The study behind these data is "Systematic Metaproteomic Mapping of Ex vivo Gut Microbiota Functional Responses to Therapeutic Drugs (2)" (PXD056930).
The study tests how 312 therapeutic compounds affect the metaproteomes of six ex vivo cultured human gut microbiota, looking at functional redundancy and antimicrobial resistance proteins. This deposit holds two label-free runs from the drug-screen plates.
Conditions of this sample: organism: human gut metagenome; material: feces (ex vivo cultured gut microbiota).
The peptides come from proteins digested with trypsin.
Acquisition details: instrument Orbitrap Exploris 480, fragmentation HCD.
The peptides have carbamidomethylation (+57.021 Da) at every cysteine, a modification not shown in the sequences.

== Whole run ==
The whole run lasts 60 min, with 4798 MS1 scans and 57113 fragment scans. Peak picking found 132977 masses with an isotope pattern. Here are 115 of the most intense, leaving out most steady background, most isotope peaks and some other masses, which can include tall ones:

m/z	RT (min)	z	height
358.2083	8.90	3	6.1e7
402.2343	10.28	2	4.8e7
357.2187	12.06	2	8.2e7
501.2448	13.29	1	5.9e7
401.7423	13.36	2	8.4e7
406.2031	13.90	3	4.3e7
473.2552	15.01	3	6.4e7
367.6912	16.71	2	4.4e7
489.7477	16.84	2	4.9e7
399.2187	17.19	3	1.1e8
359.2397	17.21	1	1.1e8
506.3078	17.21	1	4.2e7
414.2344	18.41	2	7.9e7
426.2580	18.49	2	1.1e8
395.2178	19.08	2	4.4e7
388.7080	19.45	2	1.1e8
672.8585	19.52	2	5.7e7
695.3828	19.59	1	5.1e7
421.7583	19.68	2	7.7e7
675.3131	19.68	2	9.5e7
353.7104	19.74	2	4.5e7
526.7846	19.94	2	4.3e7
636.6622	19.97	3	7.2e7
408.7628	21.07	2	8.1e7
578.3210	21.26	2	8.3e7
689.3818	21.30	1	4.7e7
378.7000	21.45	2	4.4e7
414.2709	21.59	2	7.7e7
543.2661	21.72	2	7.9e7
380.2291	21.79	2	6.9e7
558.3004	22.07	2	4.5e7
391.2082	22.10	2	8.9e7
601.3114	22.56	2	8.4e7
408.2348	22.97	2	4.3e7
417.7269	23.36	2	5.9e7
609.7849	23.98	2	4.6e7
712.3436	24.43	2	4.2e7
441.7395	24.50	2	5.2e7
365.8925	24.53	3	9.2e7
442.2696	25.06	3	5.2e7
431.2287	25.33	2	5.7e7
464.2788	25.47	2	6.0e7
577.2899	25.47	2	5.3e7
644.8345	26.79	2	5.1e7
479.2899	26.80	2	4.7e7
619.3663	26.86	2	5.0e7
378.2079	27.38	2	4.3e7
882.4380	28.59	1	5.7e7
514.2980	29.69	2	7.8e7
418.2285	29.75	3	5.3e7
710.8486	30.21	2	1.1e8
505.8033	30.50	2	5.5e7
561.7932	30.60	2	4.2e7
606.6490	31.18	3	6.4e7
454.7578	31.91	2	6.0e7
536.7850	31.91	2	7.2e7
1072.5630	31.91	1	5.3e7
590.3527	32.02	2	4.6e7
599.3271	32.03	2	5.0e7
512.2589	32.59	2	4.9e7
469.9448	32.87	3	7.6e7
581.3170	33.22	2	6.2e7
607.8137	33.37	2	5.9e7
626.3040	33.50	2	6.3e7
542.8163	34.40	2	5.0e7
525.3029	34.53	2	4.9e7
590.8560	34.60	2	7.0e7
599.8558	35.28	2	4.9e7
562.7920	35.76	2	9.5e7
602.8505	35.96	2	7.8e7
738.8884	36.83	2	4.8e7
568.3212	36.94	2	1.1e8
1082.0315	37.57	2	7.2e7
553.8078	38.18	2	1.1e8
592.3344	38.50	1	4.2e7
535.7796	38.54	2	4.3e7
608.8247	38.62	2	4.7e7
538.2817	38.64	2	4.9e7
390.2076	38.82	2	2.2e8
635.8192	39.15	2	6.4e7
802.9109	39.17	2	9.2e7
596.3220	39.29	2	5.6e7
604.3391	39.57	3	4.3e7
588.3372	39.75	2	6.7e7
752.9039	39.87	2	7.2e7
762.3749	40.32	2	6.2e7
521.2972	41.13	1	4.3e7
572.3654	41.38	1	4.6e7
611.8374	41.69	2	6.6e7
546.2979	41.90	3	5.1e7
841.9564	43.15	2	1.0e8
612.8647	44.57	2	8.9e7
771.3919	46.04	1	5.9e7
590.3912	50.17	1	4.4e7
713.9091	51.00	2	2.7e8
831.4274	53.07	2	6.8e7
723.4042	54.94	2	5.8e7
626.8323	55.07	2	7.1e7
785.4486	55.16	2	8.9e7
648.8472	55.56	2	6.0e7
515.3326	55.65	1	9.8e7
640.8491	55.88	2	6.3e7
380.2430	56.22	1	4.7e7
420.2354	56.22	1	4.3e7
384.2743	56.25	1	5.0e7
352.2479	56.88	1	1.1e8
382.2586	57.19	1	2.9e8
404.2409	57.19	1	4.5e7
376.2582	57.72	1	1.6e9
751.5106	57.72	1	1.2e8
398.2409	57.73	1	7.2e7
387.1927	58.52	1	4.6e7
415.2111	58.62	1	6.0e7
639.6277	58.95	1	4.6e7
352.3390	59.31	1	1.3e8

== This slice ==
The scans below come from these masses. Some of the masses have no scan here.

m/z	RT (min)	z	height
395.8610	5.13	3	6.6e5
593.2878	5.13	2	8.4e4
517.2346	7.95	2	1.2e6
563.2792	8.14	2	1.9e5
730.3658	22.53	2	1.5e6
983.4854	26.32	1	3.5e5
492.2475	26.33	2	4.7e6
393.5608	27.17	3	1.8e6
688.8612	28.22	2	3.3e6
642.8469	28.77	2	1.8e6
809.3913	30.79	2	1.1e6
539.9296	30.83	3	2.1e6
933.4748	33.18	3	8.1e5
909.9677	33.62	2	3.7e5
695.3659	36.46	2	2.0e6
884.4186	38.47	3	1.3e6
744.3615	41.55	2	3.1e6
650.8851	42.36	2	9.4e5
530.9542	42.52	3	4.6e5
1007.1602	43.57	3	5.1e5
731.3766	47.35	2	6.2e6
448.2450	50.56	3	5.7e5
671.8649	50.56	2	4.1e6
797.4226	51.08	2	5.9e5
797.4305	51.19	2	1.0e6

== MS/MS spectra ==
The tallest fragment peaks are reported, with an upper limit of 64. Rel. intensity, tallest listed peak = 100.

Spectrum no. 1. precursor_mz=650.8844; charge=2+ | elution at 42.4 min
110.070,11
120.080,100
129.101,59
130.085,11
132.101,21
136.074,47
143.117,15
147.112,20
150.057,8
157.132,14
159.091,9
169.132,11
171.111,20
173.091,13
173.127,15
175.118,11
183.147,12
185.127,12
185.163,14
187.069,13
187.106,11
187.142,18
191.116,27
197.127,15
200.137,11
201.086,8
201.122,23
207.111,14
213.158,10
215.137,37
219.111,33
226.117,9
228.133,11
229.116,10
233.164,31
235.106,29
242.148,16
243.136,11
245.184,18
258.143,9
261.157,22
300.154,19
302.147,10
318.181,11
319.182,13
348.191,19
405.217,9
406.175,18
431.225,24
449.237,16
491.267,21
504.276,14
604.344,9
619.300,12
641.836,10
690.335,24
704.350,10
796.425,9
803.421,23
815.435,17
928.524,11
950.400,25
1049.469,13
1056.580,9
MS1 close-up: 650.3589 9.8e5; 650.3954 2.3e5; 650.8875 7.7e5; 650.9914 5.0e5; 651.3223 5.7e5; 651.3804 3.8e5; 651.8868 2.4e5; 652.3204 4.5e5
Best candidate: LFNKTPNIQII 85%
Ions assigned:
| m/z | ion |
|---|---|
| 120.080 | imm F |
| 132.101 | y1 |
| 233.164 | a2 |
| 245.184 | y2 |
| 261.157 | b2 |
| 604.344 | b5 |
| 815.435 | b7 |
| 928.524 | b8 |
| 1056.580 | b9 |

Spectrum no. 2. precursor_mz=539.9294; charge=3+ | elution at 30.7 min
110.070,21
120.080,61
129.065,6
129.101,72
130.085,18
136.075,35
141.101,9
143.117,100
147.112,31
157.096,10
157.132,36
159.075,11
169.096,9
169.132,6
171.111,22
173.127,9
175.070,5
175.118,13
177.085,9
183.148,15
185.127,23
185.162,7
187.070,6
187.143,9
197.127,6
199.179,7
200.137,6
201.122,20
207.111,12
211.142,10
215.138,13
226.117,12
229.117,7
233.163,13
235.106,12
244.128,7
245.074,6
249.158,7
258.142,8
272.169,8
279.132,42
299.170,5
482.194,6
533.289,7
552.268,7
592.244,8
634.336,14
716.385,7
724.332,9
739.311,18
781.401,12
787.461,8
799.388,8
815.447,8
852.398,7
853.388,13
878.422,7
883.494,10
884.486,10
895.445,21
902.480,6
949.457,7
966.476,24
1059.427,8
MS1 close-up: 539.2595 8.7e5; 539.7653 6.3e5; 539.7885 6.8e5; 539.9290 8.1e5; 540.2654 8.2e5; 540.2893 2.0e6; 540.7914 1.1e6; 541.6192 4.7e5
Best candidate: GIDATGHIDYADLEK 90%
Ions assigned:
| m/z | ion |
|---|---|
| 110.070 | imm H |
| 129.101 | y1-18 |
| 130.085 | y1-17 |
| 136.075 | imm Y |
| 143.117 | a2 |
| 147.112 | y1 |
| 171.111 | b2 |
| 258.142 | a3 |
| 552.268 | y9^2 |
| 724.332 | y13^2 |
| 853.388 | y7 |
| 966.476 | y8 |

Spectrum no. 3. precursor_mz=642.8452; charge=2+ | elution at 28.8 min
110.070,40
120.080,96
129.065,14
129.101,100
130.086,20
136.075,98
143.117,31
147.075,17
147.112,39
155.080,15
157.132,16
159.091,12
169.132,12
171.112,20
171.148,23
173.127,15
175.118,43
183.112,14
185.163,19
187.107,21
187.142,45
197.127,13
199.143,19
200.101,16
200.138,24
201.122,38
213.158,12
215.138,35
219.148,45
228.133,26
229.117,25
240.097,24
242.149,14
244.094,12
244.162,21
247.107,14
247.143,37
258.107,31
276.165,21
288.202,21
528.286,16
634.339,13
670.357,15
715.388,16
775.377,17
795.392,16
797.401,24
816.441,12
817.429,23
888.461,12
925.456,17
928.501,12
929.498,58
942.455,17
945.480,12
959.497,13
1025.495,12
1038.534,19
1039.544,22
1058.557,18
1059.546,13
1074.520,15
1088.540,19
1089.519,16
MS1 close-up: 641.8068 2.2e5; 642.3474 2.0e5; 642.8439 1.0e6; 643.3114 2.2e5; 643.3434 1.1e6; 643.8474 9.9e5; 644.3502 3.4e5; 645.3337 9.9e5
Best candidate: VFLQYTTTSPK 99%
Ions assigned:
| m/z | ion |
|---|---|
| 120.080 | imm F |
| 129.101 | y1-18 |
| 130.086 | y1-17 |
| 136.075 | imm Y |
| 147.112 | y1 |
| 219.148 | a2 |
| 244.162 | y2 |
| 247.143 | b2 |
| 634.339 | y6 |
| 797.401 | y7 |
| 925.456 | y8 |
| 1038.534 | y9 |
| 1039.544 | y9+i |

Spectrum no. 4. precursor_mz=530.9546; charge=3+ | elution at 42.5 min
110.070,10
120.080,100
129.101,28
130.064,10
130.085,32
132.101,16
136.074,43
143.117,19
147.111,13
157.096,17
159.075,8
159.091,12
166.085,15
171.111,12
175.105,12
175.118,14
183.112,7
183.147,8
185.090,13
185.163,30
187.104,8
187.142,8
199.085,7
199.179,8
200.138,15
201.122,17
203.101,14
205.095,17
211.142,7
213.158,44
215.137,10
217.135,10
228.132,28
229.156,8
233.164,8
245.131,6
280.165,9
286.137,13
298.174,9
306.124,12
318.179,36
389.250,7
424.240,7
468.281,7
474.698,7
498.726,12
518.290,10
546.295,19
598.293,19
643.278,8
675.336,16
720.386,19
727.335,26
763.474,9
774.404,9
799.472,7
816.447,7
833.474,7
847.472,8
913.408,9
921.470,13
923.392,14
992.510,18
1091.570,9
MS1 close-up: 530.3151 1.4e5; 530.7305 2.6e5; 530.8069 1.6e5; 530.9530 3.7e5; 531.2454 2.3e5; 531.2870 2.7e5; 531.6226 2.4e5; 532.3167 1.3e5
Best candidate: TTPSIVAFVEGGERK 99%
Ions assigned:
| m/z | ion |
|---|---|
| 120.080 | imm F |
| 129.101 | y1-18 |
| 130.085 | y1-17 |
| 147.111 | y1 |
| 175.105 | a2 |
| 185.090 | b2-18 |
| 203.101 | b2 |
| 280.165 | int PSI-18 |
| 286.137 | int TPS |
| 298.174 | int PSI |
| 318.179 | int VAF |
| 468.281 | int PSIVA |
| 546.295 | y5 |
| 675.336 | y6 |
| 774.404 | y7 |
| 921.470 | y8 |
| 992.510 | y9 |
| 1091.570 | y10 |

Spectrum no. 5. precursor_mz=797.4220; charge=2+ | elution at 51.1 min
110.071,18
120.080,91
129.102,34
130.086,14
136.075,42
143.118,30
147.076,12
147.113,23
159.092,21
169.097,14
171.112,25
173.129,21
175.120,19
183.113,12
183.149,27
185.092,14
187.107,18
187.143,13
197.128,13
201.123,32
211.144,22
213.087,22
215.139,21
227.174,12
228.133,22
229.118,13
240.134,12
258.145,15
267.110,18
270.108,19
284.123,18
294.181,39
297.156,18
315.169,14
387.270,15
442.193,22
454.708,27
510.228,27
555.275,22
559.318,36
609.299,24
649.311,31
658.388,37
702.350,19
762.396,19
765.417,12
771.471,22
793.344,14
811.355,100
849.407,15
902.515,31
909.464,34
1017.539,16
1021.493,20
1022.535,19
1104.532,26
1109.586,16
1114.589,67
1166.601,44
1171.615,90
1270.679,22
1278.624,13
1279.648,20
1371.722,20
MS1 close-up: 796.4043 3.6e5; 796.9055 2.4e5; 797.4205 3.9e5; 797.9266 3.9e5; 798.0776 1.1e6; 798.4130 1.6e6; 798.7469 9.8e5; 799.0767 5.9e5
Best candidate: GLGSIGSFLLGSETQK 90%
Ions assigned:
| m/z | ion |
|---|---|
| 120.080 | imm F |
| 129.102 | y1-18 |
| 130.086 | y1-17 |
| 143.118 | a2 |
| 147.113 | y1 |
| 171.112 | b2 |
| 228.133 | b3 |
| 258.145 | y2-17 |
| 297.156 | b4-18 |
| 315.169 | b4 |
| 649.311 | y6 |
| 762.396 | y7 |
| 1022.535 | y9 |
| 1109.586 | y10 |
| 1166.601 | y11 |

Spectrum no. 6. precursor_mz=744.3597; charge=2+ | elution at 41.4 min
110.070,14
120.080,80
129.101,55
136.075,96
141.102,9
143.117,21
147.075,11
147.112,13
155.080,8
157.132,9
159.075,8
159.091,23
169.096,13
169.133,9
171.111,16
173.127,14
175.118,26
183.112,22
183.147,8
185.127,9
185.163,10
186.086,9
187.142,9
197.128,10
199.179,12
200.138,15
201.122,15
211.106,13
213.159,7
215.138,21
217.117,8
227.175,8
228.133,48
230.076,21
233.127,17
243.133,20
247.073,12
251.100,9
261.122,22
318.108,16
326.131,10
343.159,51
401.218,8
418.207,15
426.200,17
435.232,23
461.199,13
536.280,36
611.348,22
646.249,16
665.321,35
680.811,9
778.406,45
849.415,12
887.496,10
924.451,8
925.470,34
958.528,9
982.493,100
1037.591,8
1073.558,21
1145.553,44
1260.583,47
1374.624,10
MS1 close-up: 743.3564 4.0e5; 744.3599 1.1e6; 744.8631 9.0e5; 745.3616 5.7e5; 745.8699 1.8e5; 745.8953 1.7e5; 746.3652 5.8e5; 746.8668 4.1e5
Best candidate: LNDYGFLETPYR 99%
Ions assigned:
| m/z | ion |
|---|---|
| 120.080 | imm F |
| 136.075 | imm Y |
| 175.118 | y1 |
| 200.138 | a2 |
| 211.106 | b2-17 |
| 215.138 | int LE-28 |
| 228.133 | b2 |
| 230.076 | int ND |
| 233.127 | int PY-28 |
| 243.133 | int LE |
| 261.122 | int PY |
| 326.131 | b3-17 |
| 343.159 | b3 |
| 418.207 | y3-17 |
| 435.232 | y3 |
| 536.280 | y4 |
| 665.321 | y5 |
| 778.406 | y6 |
| 925.470 | y7 |
| 982.493 | y8 |
| 1145.553 | y9 |
| 1260.583 | y10 |
| 1374.624 | y11 |

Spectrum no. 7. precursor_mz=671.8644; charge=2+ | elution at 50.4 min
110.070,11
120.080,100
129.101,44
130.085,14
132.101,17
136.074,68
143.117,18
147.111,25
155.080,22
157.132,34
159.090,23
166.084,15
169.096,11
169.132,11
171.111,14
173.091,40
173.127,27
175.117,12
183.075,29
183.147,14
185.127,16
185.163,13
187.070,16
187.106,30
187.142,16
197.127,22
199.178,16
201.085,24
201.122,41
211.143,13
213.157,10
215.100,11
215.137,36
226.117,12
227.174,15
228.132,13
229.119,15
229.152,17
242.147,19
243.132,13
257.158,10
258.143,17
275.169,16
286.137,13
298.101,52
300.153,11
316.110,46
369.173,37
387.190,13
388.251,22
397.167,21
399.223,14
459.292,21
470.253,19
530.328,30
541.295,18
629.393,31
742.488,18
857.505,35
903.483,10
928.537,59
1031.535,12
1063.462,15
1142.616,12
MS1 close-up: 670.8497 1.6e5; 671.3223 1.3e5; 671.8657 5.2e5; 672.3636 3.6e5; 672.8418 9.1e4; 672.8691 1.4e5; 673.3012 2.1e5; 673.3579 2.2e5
Best candidate: EADVADIVAALQK 99%
Ions assigned:
| m/z | ion |
|---|---|
| 129.101 | y1-18 |
| 130.085 | y1-17 |
| 147.111 | y1 |
| 173.091 | a2 |
| 183.075 | b2-18 |
| 201.085 | b2 |
| 242.147 | int VAA |
| 257.158 | y2-18 |
| 258.143 | y2-17 |
| 275.169 | y2 |
| 286.137 | int ADV |
| 298.101 | b3-18 |
| 300.153 | int ADI |
| 316.110 | b3 |
| 388.251 | y3 |
| 397.167 | b4-18 |
| 399.223 | int VADI |
| 459.292 | y4 |
| 530.328 | y5 |
| 629.393 | y6 |
| 742.488 | y7 |
| 857.505 | y8 |
| 928.537 | y9 |
| 1142.616 | y11 |

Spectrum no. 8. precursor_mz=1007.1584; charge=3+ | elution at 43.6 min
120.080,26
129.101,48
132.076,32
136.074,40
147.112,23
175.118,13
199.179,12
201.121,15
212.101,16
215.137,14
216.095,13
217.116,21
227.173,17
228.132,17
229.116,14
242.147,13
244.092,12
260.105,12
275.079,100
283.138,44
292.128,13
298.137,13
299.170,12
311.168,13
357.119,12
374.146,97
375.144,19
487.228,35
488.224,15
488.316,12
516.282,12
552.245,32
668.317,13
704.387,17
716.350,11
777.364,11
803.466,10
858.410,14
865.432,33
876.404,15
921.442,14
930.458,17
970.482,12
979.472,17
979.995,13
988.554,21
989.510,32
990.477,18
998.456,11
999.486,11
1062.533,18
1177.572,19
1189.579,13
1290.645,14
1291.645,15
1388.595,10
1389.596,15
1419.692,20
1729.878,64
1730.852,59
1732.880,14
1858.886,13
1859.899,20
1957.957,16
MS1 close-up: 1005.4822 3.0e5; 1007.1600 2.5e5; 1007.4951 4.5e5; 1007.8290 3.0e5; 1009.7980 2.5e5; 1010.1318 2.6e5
Best candidate: NCVLMQDTVVEPNVELDCVVTDKNVK with an M+1 precursor 90%
Ions assigned:
| m/z | ion |
|---|---|
| 129.101 | y1-18 |
| 147.112 | y1 |
| 275.079 | b2 |
| 311.168 | int PNV |
| 357.119 | b3-17 |
| 374.146 | b3 |
| 487.228 | b4 |
| 488.316 | y4 |
| 668.317 | int PNVELD |
| 704.387 | y6 |
| 803.466 | y7 |
| 865.432 | y15^2 |
| 921.442 | y16-17^2 |
| 970.482 | y17-18^2 |
| 979.472 | y17^2 |
| 1062.533 | y9 |
| 1177.572 | y10 |
| 1290.645 | y11 |
| 1291.645 | y11+i |
| 1419.692 | y12 |
| 1729.878 | y15 |
| 1858.886 | y16 |
| 1859.899 | y16+i |
| 1957.957 | y17 |

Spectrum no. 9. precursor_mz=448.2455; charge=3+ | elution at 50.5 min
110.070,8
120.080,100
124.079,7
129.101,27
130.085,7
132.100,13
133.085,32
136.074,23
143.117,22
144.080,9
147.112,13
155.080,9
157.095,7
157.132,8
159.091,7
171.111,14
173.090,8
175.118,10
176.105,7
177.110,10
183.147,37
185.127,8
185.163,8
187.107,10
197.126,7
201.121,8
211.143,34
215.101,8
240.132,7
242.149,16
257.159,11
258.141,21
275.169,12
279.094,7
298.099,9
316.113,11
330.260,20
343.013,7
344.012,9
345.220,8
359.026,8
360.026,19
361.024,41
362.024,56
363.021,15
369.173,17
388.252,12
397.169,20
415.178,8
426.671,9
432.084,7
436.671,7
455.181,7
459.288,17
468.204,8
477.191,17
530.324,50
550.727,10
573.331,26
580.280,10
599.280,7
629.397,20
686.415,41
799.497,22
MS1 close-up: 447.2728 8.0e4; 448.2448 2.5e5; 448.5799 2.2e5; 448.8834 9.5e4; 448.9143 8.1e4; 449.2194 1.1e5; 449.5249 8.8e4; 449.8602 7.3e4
The same neutral mass as scan 7, in a different charge state and at about the same time. The peaks in common include that scan's b3, y1, y2, y3, y4, y5 and y6.
Best candidate: EADVADIVAALQK 99%
Ions assigned:
| m/z | ion |
|---|---|
| 129.101 | y1-18 |
| 130.085 | y1-17 |
| 147.112 | y1 |
| 173.090 | a2 |
| 242.149 | int VAA |
| 257.159 | y2-18 |
| 258.141 | y2-17 |
| 275.169 | y2 |
| 298.099 | b3-18 |
| 316.113 | b3 |
| 388.252 | y3 |
| 397.169 | b4-18 |
| 415.178 | b4 |
| 459.288 | y4 |
| 468.204 | b5-18 |
| 530.324 | y5 |
| 629.397 | y6 |

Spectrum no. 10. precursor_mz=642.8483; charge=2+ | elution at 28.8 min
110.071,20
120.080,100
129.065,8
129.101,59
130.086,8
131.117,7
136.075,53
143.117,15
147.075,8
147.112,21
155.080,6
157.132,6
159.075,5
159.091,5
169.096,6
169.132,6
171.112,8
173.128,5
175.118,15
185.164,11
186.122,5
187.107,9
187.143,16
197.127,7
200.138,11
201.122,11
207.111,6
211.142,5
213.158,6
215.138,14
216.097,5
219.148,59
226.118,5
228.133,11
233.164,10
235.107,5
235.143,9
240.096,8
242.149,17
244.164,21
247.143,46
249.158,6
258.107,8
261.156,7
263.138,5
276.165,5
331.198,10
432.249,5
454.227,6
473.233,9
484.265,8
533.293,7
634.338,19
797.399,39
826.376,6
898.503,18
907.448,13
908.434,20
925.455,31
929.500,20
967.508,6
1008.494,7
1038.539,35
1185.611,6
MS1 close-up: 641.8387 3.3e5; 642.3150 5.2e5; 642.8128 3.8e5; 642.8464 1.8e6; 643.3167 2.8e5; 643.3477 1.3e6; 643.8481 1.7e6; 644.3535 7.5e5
Same precursor as scan 3 and at about the same time. Shared peaks include scan 3's b2, y1, y2, y6, y7, y8 and y9.
Best candidate: VFLQYTTTSPK 99%
Ions assigned:
| m/z | ion |
|---|---|
| 120.080 | imm F |
| 129.101 | y1-18 |
| 130.086 | y1-17 |
| 136.075 | imm Y |
| 147.112 | y1 |
| 219.148 | a2 |
| 233.164 | int FL-28 |
| 242.149 | int LQ |
| 244.164 | y2 |
| 247.143 | b2 |
| 261.156 | int FL |
| 331.198 | y3 |
| 432.249 | y4 |
| 454.227 | y8-18^2 |
| 533.293 | y5 |
| 634.338 | y6 |
| 797.399 | y7 |
| 907.448 | y8-18 |
| 908.434 | y8-17 |
| 925.455 | y8 |
| 1038.539 | y9 |
| 1185.611 | y10 |

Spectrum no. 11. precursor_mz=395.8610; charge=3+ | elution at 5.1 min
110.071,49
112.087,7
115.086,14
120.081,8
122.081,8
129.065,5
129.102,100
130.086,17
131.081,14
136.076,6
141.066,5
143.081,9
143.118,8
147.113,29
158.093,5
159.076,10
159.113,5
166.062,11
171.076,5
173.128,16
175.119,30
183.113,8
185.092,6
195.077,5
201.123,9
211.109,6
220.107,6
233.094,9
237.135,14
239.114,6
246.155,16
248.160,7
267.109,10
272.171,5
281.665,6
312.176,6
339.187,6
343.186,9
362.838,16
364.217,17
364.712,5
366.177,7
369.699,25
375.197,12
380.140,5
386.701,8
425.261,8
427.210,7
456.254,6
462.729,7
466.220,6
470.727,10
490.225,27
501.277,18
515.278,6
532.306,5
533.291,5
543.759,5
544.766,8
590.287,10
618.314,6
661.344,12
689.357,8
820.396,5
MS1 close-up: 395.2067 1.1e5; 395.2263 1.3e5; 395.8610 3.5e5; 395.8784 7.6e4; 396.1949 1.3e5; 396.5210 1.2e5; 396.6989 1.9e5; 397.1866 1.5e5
Best candidate: VHEMAKDEAR 99%
Ions assigned:
| m/z | ion |
|---|---|
| 110.071 | imm H |
| 112.087 | imm R-17 |
| 158.093 | y1-17 |
| 175.119 | y1 |
| 237.135 | b2 |
| 246.155 | y2 |
| 362.838 | y9^3 |
| 366.177 | b3 |
| 375.197 | y3 |
| 466.220 | y8-18^2 |
| 490.225 | y4 |
| 543.759 | y9^2 |
| 618.314 | y5 |
| 689.357 | y6 |
| 820.396 | y7 |

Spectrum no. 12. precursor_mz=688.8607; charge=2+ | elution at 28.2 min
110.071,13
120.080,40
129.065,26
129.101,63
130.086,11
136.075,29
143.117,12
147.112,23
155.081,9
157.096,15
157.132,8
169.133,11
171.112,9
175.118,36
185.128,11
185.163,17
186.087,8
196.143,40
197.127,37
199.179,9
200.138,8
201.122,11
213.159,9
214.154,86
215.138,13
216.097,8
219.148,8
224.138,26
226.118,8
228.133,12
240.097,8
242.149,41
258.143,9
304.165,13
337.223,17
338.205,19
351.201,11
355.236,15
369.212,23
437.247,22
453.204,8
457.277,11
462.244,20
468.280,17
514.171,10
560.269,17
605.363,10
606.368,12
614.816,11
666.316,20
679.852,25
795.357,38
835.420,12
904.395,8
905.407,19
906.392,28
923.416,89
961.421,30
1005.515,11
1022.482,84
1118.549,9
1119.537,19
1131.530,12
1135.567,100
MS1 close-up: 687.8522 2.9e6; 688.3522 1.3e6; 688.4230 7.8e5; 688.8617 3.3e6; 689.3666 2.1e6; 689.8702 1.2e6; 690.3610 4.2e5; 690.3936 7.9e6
Best candidate: QILVQENDYVR 99%
Ions assigned:
| m/z | ion |
|---|---|
| 136.075 | imm Y |
| 175.118 | y1 |
| 185.163 | int LV-28 |
| 200.138 | int VQ-28 |
| 213.159 | int LV |
| 214.154 | a2 |
| 224.138 | b2-18 |
| 228.133 | int VQ |
| 242.149 | b2 |
| 337.223 | b3-18 |
| 338.205 | b3-17 |
| 355.236 | b3 |
| 437.247 | y3 |
| 453.204 | y7-18^2 |
| 666.316 | y5 |
| 679.852 | parent-18^2 |
| 795.357 | y6 |
| 905.407 | y7-18 |
| 906.392 | y7-17 |
| 923.416 | y7 |
| 1022.482 | y8 |
| 1118.549 | y9-17 |
| 1135.567 | y9 |

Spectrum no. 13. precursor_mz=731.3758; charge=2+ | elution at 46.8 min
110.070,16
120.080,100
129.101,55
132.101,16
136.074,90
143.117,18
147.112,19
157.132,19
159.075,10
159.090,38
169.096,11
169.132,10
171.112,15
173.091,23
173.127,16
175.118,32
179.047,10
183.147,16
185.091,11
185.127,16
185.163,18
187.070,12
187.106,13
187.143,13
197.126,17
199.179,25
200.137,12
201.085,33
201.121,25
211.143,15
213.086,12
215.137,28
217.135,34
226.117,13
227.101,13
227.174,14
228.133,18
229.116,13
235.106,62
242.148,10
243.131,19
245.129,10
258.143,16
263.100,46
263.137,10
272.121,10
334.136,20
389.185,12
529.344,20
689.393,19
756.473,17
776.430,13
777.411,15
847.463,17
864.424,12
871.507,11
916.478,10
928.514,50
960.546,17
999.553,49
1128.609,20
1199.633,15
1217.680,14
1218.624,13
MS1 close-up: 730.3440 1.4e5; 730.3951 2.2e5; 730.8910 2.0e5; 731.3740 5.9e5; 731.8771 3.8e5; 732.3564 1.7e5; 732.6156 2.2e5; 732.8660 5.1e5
Best candidate: DFAEAGDNIGALLR 90%
Ions assigned:
| m/z | ion |
|---|---|
| 120.080 | imm F |
| 175.118 | y1 |
| 235.106 | a2 |
| 242.148 | int IGA |
| 263.100 | b2 |
| 272.121 | int AEA |
| 334.136 | b3 |
| 529.344 | y5 |
| 756.473 | y7 |
| 871.507 | y8 |
| 928.514 | y9 |
| 999.553 | y10 |
| 1128.609 | y11 |
| 1199.633 | y12 |

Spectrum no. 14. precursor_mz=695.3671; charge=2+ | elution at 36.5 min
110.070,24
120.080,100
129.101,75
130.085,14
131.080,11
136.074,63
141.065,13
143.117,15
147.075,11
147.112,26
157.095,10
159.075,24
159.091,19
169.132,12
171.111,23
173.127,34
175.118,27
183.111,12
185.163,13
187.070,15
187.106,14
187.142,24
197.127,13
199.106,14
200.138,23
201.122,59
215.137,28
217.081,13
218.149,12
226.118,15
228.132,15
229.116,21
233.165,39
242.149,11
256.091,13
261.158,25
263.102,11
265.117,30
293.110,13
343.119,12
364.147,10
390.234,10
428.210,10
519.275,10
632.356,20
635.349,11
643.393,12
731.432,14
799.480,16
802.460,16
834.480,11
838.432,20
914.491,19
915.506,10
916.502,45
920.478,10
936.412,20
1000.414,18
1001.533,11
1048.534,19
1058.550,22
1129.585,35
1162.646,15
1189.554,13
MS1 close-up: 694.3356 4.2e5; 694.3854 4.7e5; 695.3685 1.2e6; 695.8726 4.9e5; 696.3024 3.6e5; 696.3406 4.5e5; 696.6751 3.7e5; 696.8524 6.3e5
Best candidate: GTDSINAVLETAAK 99%
Ions assigned:
| m/z | ion |
|---|---|
| 129.101 | y1-18 |
| 130.085 | y1-17 |
| 131.080 | a2 |
| 141.065 | b2-18 |
| 147.112 | y1 |
| 159.075 | b2 |
| 200.138 | y2-18 |
| 201.122 | y2-17 |
| 218.149 | y2 |
| 256.091 | b3-18 |
| 343.119 | b4-18 |
| 390.234 | y4 |
| 519.275 | y5 |
| 632.356 | y6 |
| 731.432 | y7 |
| 802.460 | y8 |
| 916.502 | y9 |

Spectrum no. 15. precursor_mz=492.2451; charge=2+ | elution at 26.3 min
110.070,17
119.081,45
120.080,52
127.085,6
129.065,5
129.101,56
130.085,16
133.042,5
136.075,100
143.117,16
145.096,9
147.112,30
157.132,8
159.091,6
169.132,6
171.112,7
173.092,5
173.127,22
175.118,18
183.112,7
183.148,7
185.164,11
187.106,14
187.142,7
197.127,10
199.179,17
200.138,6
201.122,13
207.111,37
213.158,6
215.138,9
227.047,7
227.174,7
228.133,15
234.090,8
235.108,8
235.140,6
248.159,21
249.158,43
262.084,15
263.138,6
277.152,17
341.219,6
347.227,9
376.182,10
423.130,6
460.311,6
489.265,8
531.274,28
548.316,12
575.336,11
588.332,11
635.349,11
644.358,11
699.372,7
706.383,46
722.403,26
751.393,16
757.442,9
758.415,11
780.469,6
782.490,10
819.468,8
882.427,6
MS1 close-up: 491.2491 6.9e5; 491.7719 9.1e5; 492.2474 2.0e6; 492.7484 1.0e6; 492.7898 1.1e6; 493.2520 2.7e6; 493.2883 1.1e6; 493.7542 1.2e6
Best candidate: TCFDIVTK 99%
Ions assigned:
| m/z | ion |
|---|---|
| 120.080 | imm F |
| 129.101 | y1-18 |
| 130.085 | y1-17 |
| 133.042 | imm C(cam) |
| 147.112 | y1 |
| 234.090 | a2 |
| 248.159 | y2 |
| 262.084 | b2 |
| 347.227 | y3 |
| 376.182 | int FDI |
| 423.130 | int CFD |
| 460.311 | y4 |
| 575.336 | y5 |
| 722.403 | y6 |
| 882.427 | y7 |

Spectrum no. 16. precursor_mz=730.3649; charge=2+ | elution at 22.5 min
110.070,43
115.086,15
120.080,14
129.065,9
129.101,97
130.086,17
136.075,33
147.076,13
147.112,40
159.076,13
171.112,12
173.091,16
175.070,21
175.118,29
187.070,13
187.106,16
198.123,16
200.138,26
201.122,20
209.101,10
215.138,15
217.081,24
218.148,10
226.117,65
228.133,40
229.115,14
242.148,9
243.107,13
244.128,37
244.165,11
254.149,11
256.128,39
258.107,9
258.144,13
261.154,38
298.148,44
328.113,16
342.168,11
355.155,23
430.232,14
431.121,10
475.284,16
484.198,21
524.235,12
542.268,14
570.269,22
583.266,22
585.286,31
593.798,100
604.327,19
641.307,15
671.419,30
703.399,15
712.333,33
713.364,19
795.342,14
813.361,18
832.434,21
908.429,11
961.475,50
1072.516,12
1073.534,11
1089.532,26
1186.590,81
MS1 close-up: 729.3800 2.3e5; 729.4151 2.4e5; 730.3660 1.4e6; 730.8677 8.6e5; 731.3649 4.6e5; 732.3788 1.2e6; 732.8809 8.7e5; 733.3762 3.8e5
Best candidate: SSVPQEEVETINK 99%
Ions assigned:
| m/z | ion |
|---|---|
| 129.101 | y1-18 |
| 130.086 | y1-17 |
| 147.076 | a2 |
| 147.112 | y1 |
| 175.070 | b2 |
| 244.128 | y2-17 |
| 256.128 | b3-18 |
| 261.154 | y2 |
| 475.284 | y4 |
| 484.198 | int PQEE |
| 583.266 | int PQEEV |
| 585.286 | y10-17^2 |
| 593.798 | y10^2 |
| 604.327 | y5 |
| 703.399 | y6 |
| 832.434 | y7 |
| 961.475 | y8 |
| 1072.516 | y9-17 |
| 1089.532 | y9 |
| 1186.590 | y10 |

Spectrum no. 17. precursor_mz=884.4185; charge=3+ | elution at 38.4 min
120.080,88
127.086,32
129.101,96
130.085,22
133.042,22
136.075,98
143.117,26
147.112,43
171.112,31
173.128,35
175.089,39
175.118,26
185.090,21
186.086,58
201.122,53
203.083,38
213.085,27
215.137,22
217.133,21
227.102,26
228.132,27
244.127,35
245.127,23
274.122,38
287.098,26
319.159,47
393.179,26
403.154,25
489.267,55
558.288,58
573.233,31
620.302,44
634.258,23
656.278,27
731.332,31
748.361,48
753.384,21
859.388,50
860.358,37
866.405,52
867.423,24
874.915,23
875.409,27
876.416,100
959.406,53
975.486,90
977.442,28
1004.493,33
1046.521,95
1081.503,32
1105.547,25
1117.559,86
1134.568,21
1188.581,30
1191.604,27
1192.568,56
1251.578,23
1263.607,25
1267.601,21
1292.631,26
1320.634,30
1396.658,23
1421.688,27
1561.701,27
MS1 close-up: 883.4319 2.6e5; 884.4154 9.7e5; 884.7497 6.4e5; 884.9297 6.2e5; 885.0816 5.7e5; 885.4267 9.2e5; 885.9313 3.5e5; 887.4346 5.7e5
Best candidate: AMAESDATTVIGGGDSAAAVQQMGLGDK 99%
Ions assigned:
| m/z | ion |
|---|---|
| 129.101 | y1-18 |
| 130.085 | y1-17 |
| 143.117 | int IG-28 |
| 147.112 | y1 |
| 171.112 | int IG |
| 173.128 | int TV-28 |
| 175.089 | a2 |
| 201.122 | int TV |
| 203.083 | b2 |
| 228.132 | int VQ |
| 244.127 | y2-18 |
| 274.122 | b3 |
| 287.098 | int GGGD |
| 319.159 | y3 |
| 489.267 | y5 |
| 620.302 | y6 |
| 731.332 | y7-17 |
| 748.361 | y7 |
| 859.388 | y8-17 |
| 876.416 | y8 |
| 959.406 | b10-18 |
| 975.486 | y9 |
| 1046.521 | y10 |
| 1117.559 | y11 |

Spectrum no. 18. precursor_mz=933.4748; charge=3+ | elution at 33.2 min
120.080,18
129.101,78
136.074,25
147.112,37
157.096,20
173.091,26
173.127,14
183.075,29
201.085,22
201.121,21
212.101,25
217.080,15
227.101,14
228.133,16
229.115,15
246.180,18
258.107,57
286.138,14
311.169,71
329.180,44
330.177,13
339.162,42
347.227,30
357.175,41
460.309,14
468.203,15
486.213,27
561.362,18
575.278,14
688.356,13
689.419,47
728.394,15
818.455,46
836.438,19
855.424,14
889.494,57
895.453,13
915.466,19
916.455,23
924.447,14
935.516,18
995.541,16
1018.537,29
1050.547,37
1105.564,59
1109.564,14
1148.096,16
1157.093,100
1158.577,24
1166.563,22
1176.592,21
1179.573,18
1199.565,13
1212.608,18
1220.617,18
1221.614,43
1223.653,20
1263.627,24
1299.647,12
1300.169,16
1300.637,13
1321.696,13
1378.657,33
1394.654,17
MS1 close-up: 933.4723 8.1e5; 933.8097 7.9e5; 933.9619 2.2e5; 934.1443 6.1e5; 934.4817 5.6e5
Best candidate: EAGVEPVGRPEVTVDSASEAEGATLTVK 99%
Ions assigned:
| m/z | ion |
|---|---|
| 129.101 | y1-18 |
| 147.112 | y1 |
| 157.096 | int GV |
| 173.091 | a2 |
| 173.127 | int VT-28 |
| 183.075 | b2-18 |
| 201.085 | b2 |
| 201.121 | int VT |
| 217.080 | int SE |
| 227.101 | int EP |
| 228.133 | int AGV |
| 229.115 | int VE |
| 246.180 | y2 |
| 258.107 | b3 |
| 286.138 | int GVE |
| 329.180 | a4 |
| 339.162 | b4-18 |
| 347.227 | y3 |
| 357.175 | b4 |
| 460.309 | y4 |
| 468.203 | b5-18 |
| 486.213 | b5 |
| 561.362 | y5 |
| 689.419 | y7 |
| 818.455 | y8 |
| 889.494 | y9 |
| 895.453 | b9 |
| 1018.537 | y10 |
| 1105.564 | y11 |
| 1148.096 | y23-18^2 |
| 1157.093 | y23^2 |
| 1158.577 | y12-18 |
| 1176.592 | y12 |
| 1212.608 | y24-18^2 |
| 1220.617 | b12 |
| 1221.614 | y24^2 |
| 1263.627 | y13 |
| 1299.647 | y26^2 |
| 1378.657 | y14 |

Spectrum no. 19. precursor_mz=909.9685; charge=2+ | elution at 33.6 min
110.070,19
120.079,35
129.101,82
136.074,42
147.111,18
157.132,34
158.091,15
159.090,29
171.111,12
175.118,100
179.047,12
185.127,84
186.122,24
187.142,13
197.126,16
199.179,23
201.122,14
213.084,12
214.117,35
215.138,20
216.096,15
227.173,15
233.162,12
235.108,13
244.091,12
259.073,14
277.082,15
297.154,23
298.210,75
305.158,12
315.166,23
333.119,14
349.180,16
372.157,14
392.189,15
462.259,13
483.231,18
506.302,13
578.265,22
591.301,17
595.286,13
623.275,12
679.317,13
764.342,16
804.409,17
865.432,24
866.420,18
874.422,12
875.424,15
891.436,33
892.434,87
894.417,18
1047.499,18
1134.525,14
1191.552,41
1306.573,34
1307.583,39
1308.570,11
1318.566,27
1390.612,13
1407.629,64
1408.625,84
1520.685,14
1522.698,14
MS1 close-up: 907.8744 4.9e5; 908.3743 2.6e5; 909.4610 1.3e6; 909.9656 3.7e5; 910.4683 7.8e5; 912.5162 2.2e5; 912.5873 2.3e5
Best candidate: ALLITDGSNENVELSSR with an M+1 precursor 99%
Ions assigned:
| m/z | ion |
|---|---|
| 157.132 | a2 |
| 158.091 | y1-17 |
| 175.118 | y1 |
| 185.127 | b2 |
| 298.210 | b3 |
| 349.180 | y3 |
| 462.259 | y4 |
| 591.301 | y5 |
| 804.409 | y7 |
| 865.432 | y16-17^2 |
| 1047.499 | y9 |
| 1134.525 | y10 |
| 1191.552 | y11 |
| 1306.573 | y12 |
| 1307.583 | y12+i |
| 1390.612 | y13-17 |
| 1407.629 | y13 |
| 1408.625 | y13+i |
| 1520.685 | y14 |

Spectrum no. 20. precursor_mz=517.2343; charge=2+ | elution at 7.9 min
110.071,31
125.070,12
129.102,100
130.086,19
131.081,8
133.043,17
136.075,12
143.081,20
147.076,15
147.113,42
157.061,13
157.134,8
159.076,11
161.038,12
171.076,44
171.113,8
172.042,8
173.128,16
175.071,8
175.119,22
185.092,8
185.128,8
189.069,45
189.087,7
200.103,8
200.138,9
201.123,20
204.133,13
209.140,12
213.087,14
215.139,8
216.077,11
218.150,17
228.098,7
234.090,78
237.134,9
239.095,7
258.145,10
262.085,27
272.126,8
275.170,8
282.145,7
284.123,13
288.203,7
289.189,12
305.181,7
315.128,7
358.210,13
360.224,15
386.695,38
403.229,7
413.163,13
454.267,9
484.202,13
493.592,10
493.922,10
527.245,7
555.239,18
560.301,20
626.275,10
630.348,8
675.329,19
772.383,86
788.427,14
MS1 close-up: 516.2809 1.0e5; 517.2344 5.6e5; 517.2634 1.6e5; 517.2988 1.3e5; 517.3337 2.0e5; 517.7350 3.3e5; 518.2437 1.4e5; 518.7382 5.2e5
Best candidate: CTPDAEAAAK 99%
Ions assigned:
| m/z | ion |
|---|---|
| 129.102 | y1-18 |
| 130.086 | y1-17 |
| 133.043 | a1 |
| 147.113 | y1 |
| 200.138 | y2-18 |
| 201.123 | y2-17 |
| 218.150 | y2 |
| 234.090 | a2 |
| 262.085 | b2 |
| 284.123 | int PDA |
| 289.189 | y3 |
| 360.224 | y4 |
| 386.695 | y8^2 |
| 413.163 | int PDAE |
| 484.202 | int PDAEA |
| 555.239 | int PDAEAA |
| 560.301 | y6 |
| 675.329 | y7 |
| 772.383 | y8 |

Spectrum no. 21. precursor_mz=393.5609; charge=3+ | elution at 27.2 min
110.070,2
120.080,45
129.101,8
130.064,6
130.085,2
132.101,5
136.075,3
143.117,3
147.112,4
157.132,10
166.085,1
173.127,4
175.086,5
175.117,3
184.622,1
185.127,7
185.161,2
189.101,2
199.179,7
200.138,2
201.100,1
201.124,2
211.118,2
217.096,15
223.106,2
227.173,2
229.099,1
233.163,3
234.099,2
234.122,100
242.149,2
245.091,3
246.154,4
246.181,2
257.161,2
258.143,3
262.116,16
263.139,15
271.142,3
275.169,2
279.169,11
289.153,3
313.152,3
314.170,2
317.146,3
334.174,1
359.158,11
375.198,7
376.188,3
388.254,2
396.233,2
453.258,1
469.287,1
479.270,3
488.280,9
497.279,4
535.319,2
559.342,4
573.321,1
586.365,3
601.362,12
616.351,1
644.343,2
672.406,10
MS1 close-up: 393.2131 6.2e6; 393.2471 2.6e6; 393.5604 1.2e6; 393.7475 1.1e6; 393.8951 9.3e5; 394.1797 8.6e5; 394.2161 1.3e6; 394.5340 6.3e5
Best candidate: ARPATFFIQK 95%
Ions assigned:
| m/z | ion |
|---|---|
| 120.080 | imm F |
| 129.101 | y1-18 |
| 130.085 | y1-17 |
| 147.112 | y1 |
| 211.118 | b2-17 |
| 257.161 | y2-18 |
| 258.143 | y2-17 |
| 275.169 | y2 |
| 388.254 | y3 |
| 396.233 | b4 |
| 469.287 | a5 |
| 479.270 | b5-18 |
| 497.279 | b5 |
| 535.319 | y4 |
| 616.351 | a6 |
| 644.343 | b6 |

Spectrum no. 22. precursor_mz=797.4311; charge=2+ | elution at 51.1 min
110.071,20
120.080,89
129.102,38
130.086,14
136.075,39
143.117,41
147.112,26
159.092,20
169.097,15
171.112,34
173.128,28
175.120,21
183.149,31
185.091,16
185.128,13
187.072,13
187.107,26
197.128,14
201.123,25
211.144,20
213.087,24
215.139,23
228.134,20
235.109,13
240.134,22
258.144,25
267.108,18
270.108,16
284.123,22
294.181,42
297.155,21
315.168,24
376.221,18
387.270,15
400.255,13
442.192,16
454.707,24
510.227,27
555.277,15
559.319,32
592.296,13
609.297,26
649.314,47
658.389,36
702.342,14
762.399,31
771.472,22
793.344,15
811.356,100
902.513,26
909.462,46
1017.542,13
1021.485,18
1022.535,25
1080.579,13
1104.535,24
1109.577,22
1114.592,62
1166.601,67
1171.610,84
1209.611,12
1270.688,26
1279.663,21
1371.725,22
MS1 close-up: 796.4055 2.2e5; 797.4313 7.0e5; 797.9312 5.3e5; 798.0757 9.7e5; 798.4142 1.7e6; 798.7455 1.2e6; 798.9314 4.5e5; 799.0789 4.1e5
The same precursor as scan 5 and at about the same time. Recurring here: that scan's b3, b4, y1, y6, y7, y9, y10 and y11.
Best candidate: GLGSIGSFLLGSETQK 98%
Ions assigned:
| m/z | ion |
|---|---|
| 120.080 | imm F |
| 129.102 | y1-18 |
| 130.086 | y1-17 |
| 143.117 | a2 |
| 147.112 | y1 |
| 171.112 | b2 |
| 228.134 | b3 |
| 258.144 | y2-17 |
| 297.155 | b4-18 |
| 315.168 | b4 |
| 376.221 | y3 |
| 592.296 | y5 |
| 649.314 | y6 |
| 762.399 | y7 |
| 1022.535 | y9 |
| 1109.577 | y10 |
| 1166.601 | y11 |

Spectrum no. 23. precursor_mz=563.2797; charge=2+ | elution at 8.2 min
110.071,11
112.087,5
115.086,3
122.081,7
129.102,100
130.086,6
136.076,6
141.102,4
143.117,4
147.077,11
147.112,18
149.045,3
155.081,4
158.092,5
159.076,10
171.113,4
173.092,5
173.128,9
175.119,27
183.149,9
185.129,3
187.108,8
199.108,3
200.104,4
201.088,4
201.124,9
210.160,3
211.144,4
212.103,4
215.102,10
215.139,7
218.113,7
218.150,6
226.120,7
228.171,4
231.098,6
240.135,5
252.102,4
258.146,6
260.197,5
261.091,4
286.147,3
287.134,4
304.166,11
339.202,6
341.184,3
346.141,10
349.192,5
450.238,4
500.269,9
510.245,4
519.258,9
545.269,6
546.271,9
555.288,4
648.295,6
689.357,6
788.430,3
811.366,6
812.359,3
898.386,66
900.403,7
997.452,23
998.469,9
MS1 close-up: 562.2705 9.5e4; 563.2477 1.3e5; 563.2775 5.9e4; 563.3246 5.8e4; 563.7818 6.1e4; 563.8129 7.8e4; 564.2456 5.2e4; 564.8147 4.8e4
Best candidate: unassigned

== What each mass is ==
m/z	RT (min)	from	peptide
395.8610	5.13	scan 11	VHEMAKDEAR
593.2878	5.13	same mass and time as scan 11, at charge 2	VHEMAKDEAR
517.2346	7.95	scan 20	CTPDAEAAAK
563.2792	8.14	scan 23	unassigned
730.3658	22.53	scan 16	SSVPQEEVETINK
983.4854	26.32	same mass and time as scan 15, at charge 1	TCFDIVTK
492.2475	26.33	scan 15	TCFDIVTK
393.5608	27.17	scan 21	ARPATFFIQK
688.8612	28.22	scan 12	QILVQENDYVR
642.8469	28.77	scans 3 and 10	VFLQYTTTSPK
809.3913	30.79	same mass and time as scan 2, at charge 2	GIDATGHIDYADLEK
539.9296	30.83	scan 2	GIDATGHIDYADLEK
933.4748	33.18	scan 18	EAGVEPVGRPEVTVDSASEAEGATLTVK
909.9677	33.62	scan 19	ALLITDGSNENVELSSR with an M+1 precursor
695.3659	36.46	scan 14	GTDSINAVLETAAK
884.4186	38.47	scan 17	AMAESDATTVIGGGDSAAAVQQMGLGDK
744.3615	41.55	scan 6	LNDYGFLETPYR
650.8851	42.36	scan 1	LFNKTPNIQII
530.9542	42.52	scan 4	TTPSIVAFVEGGERK
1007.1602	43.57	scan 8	NCVLMQDTVVEPNVELDCVVTDKNVK with an M+1 precursor
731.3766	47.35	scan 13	DFAEAGDNIGALLR
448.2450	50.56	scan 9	EADVADIVAALQK
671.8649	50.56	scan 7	EADVADIVAALQK
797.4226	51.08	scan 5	GLGSIGSFLLGSETQK
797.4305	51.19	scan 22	GLGSIGSFLLGSETQK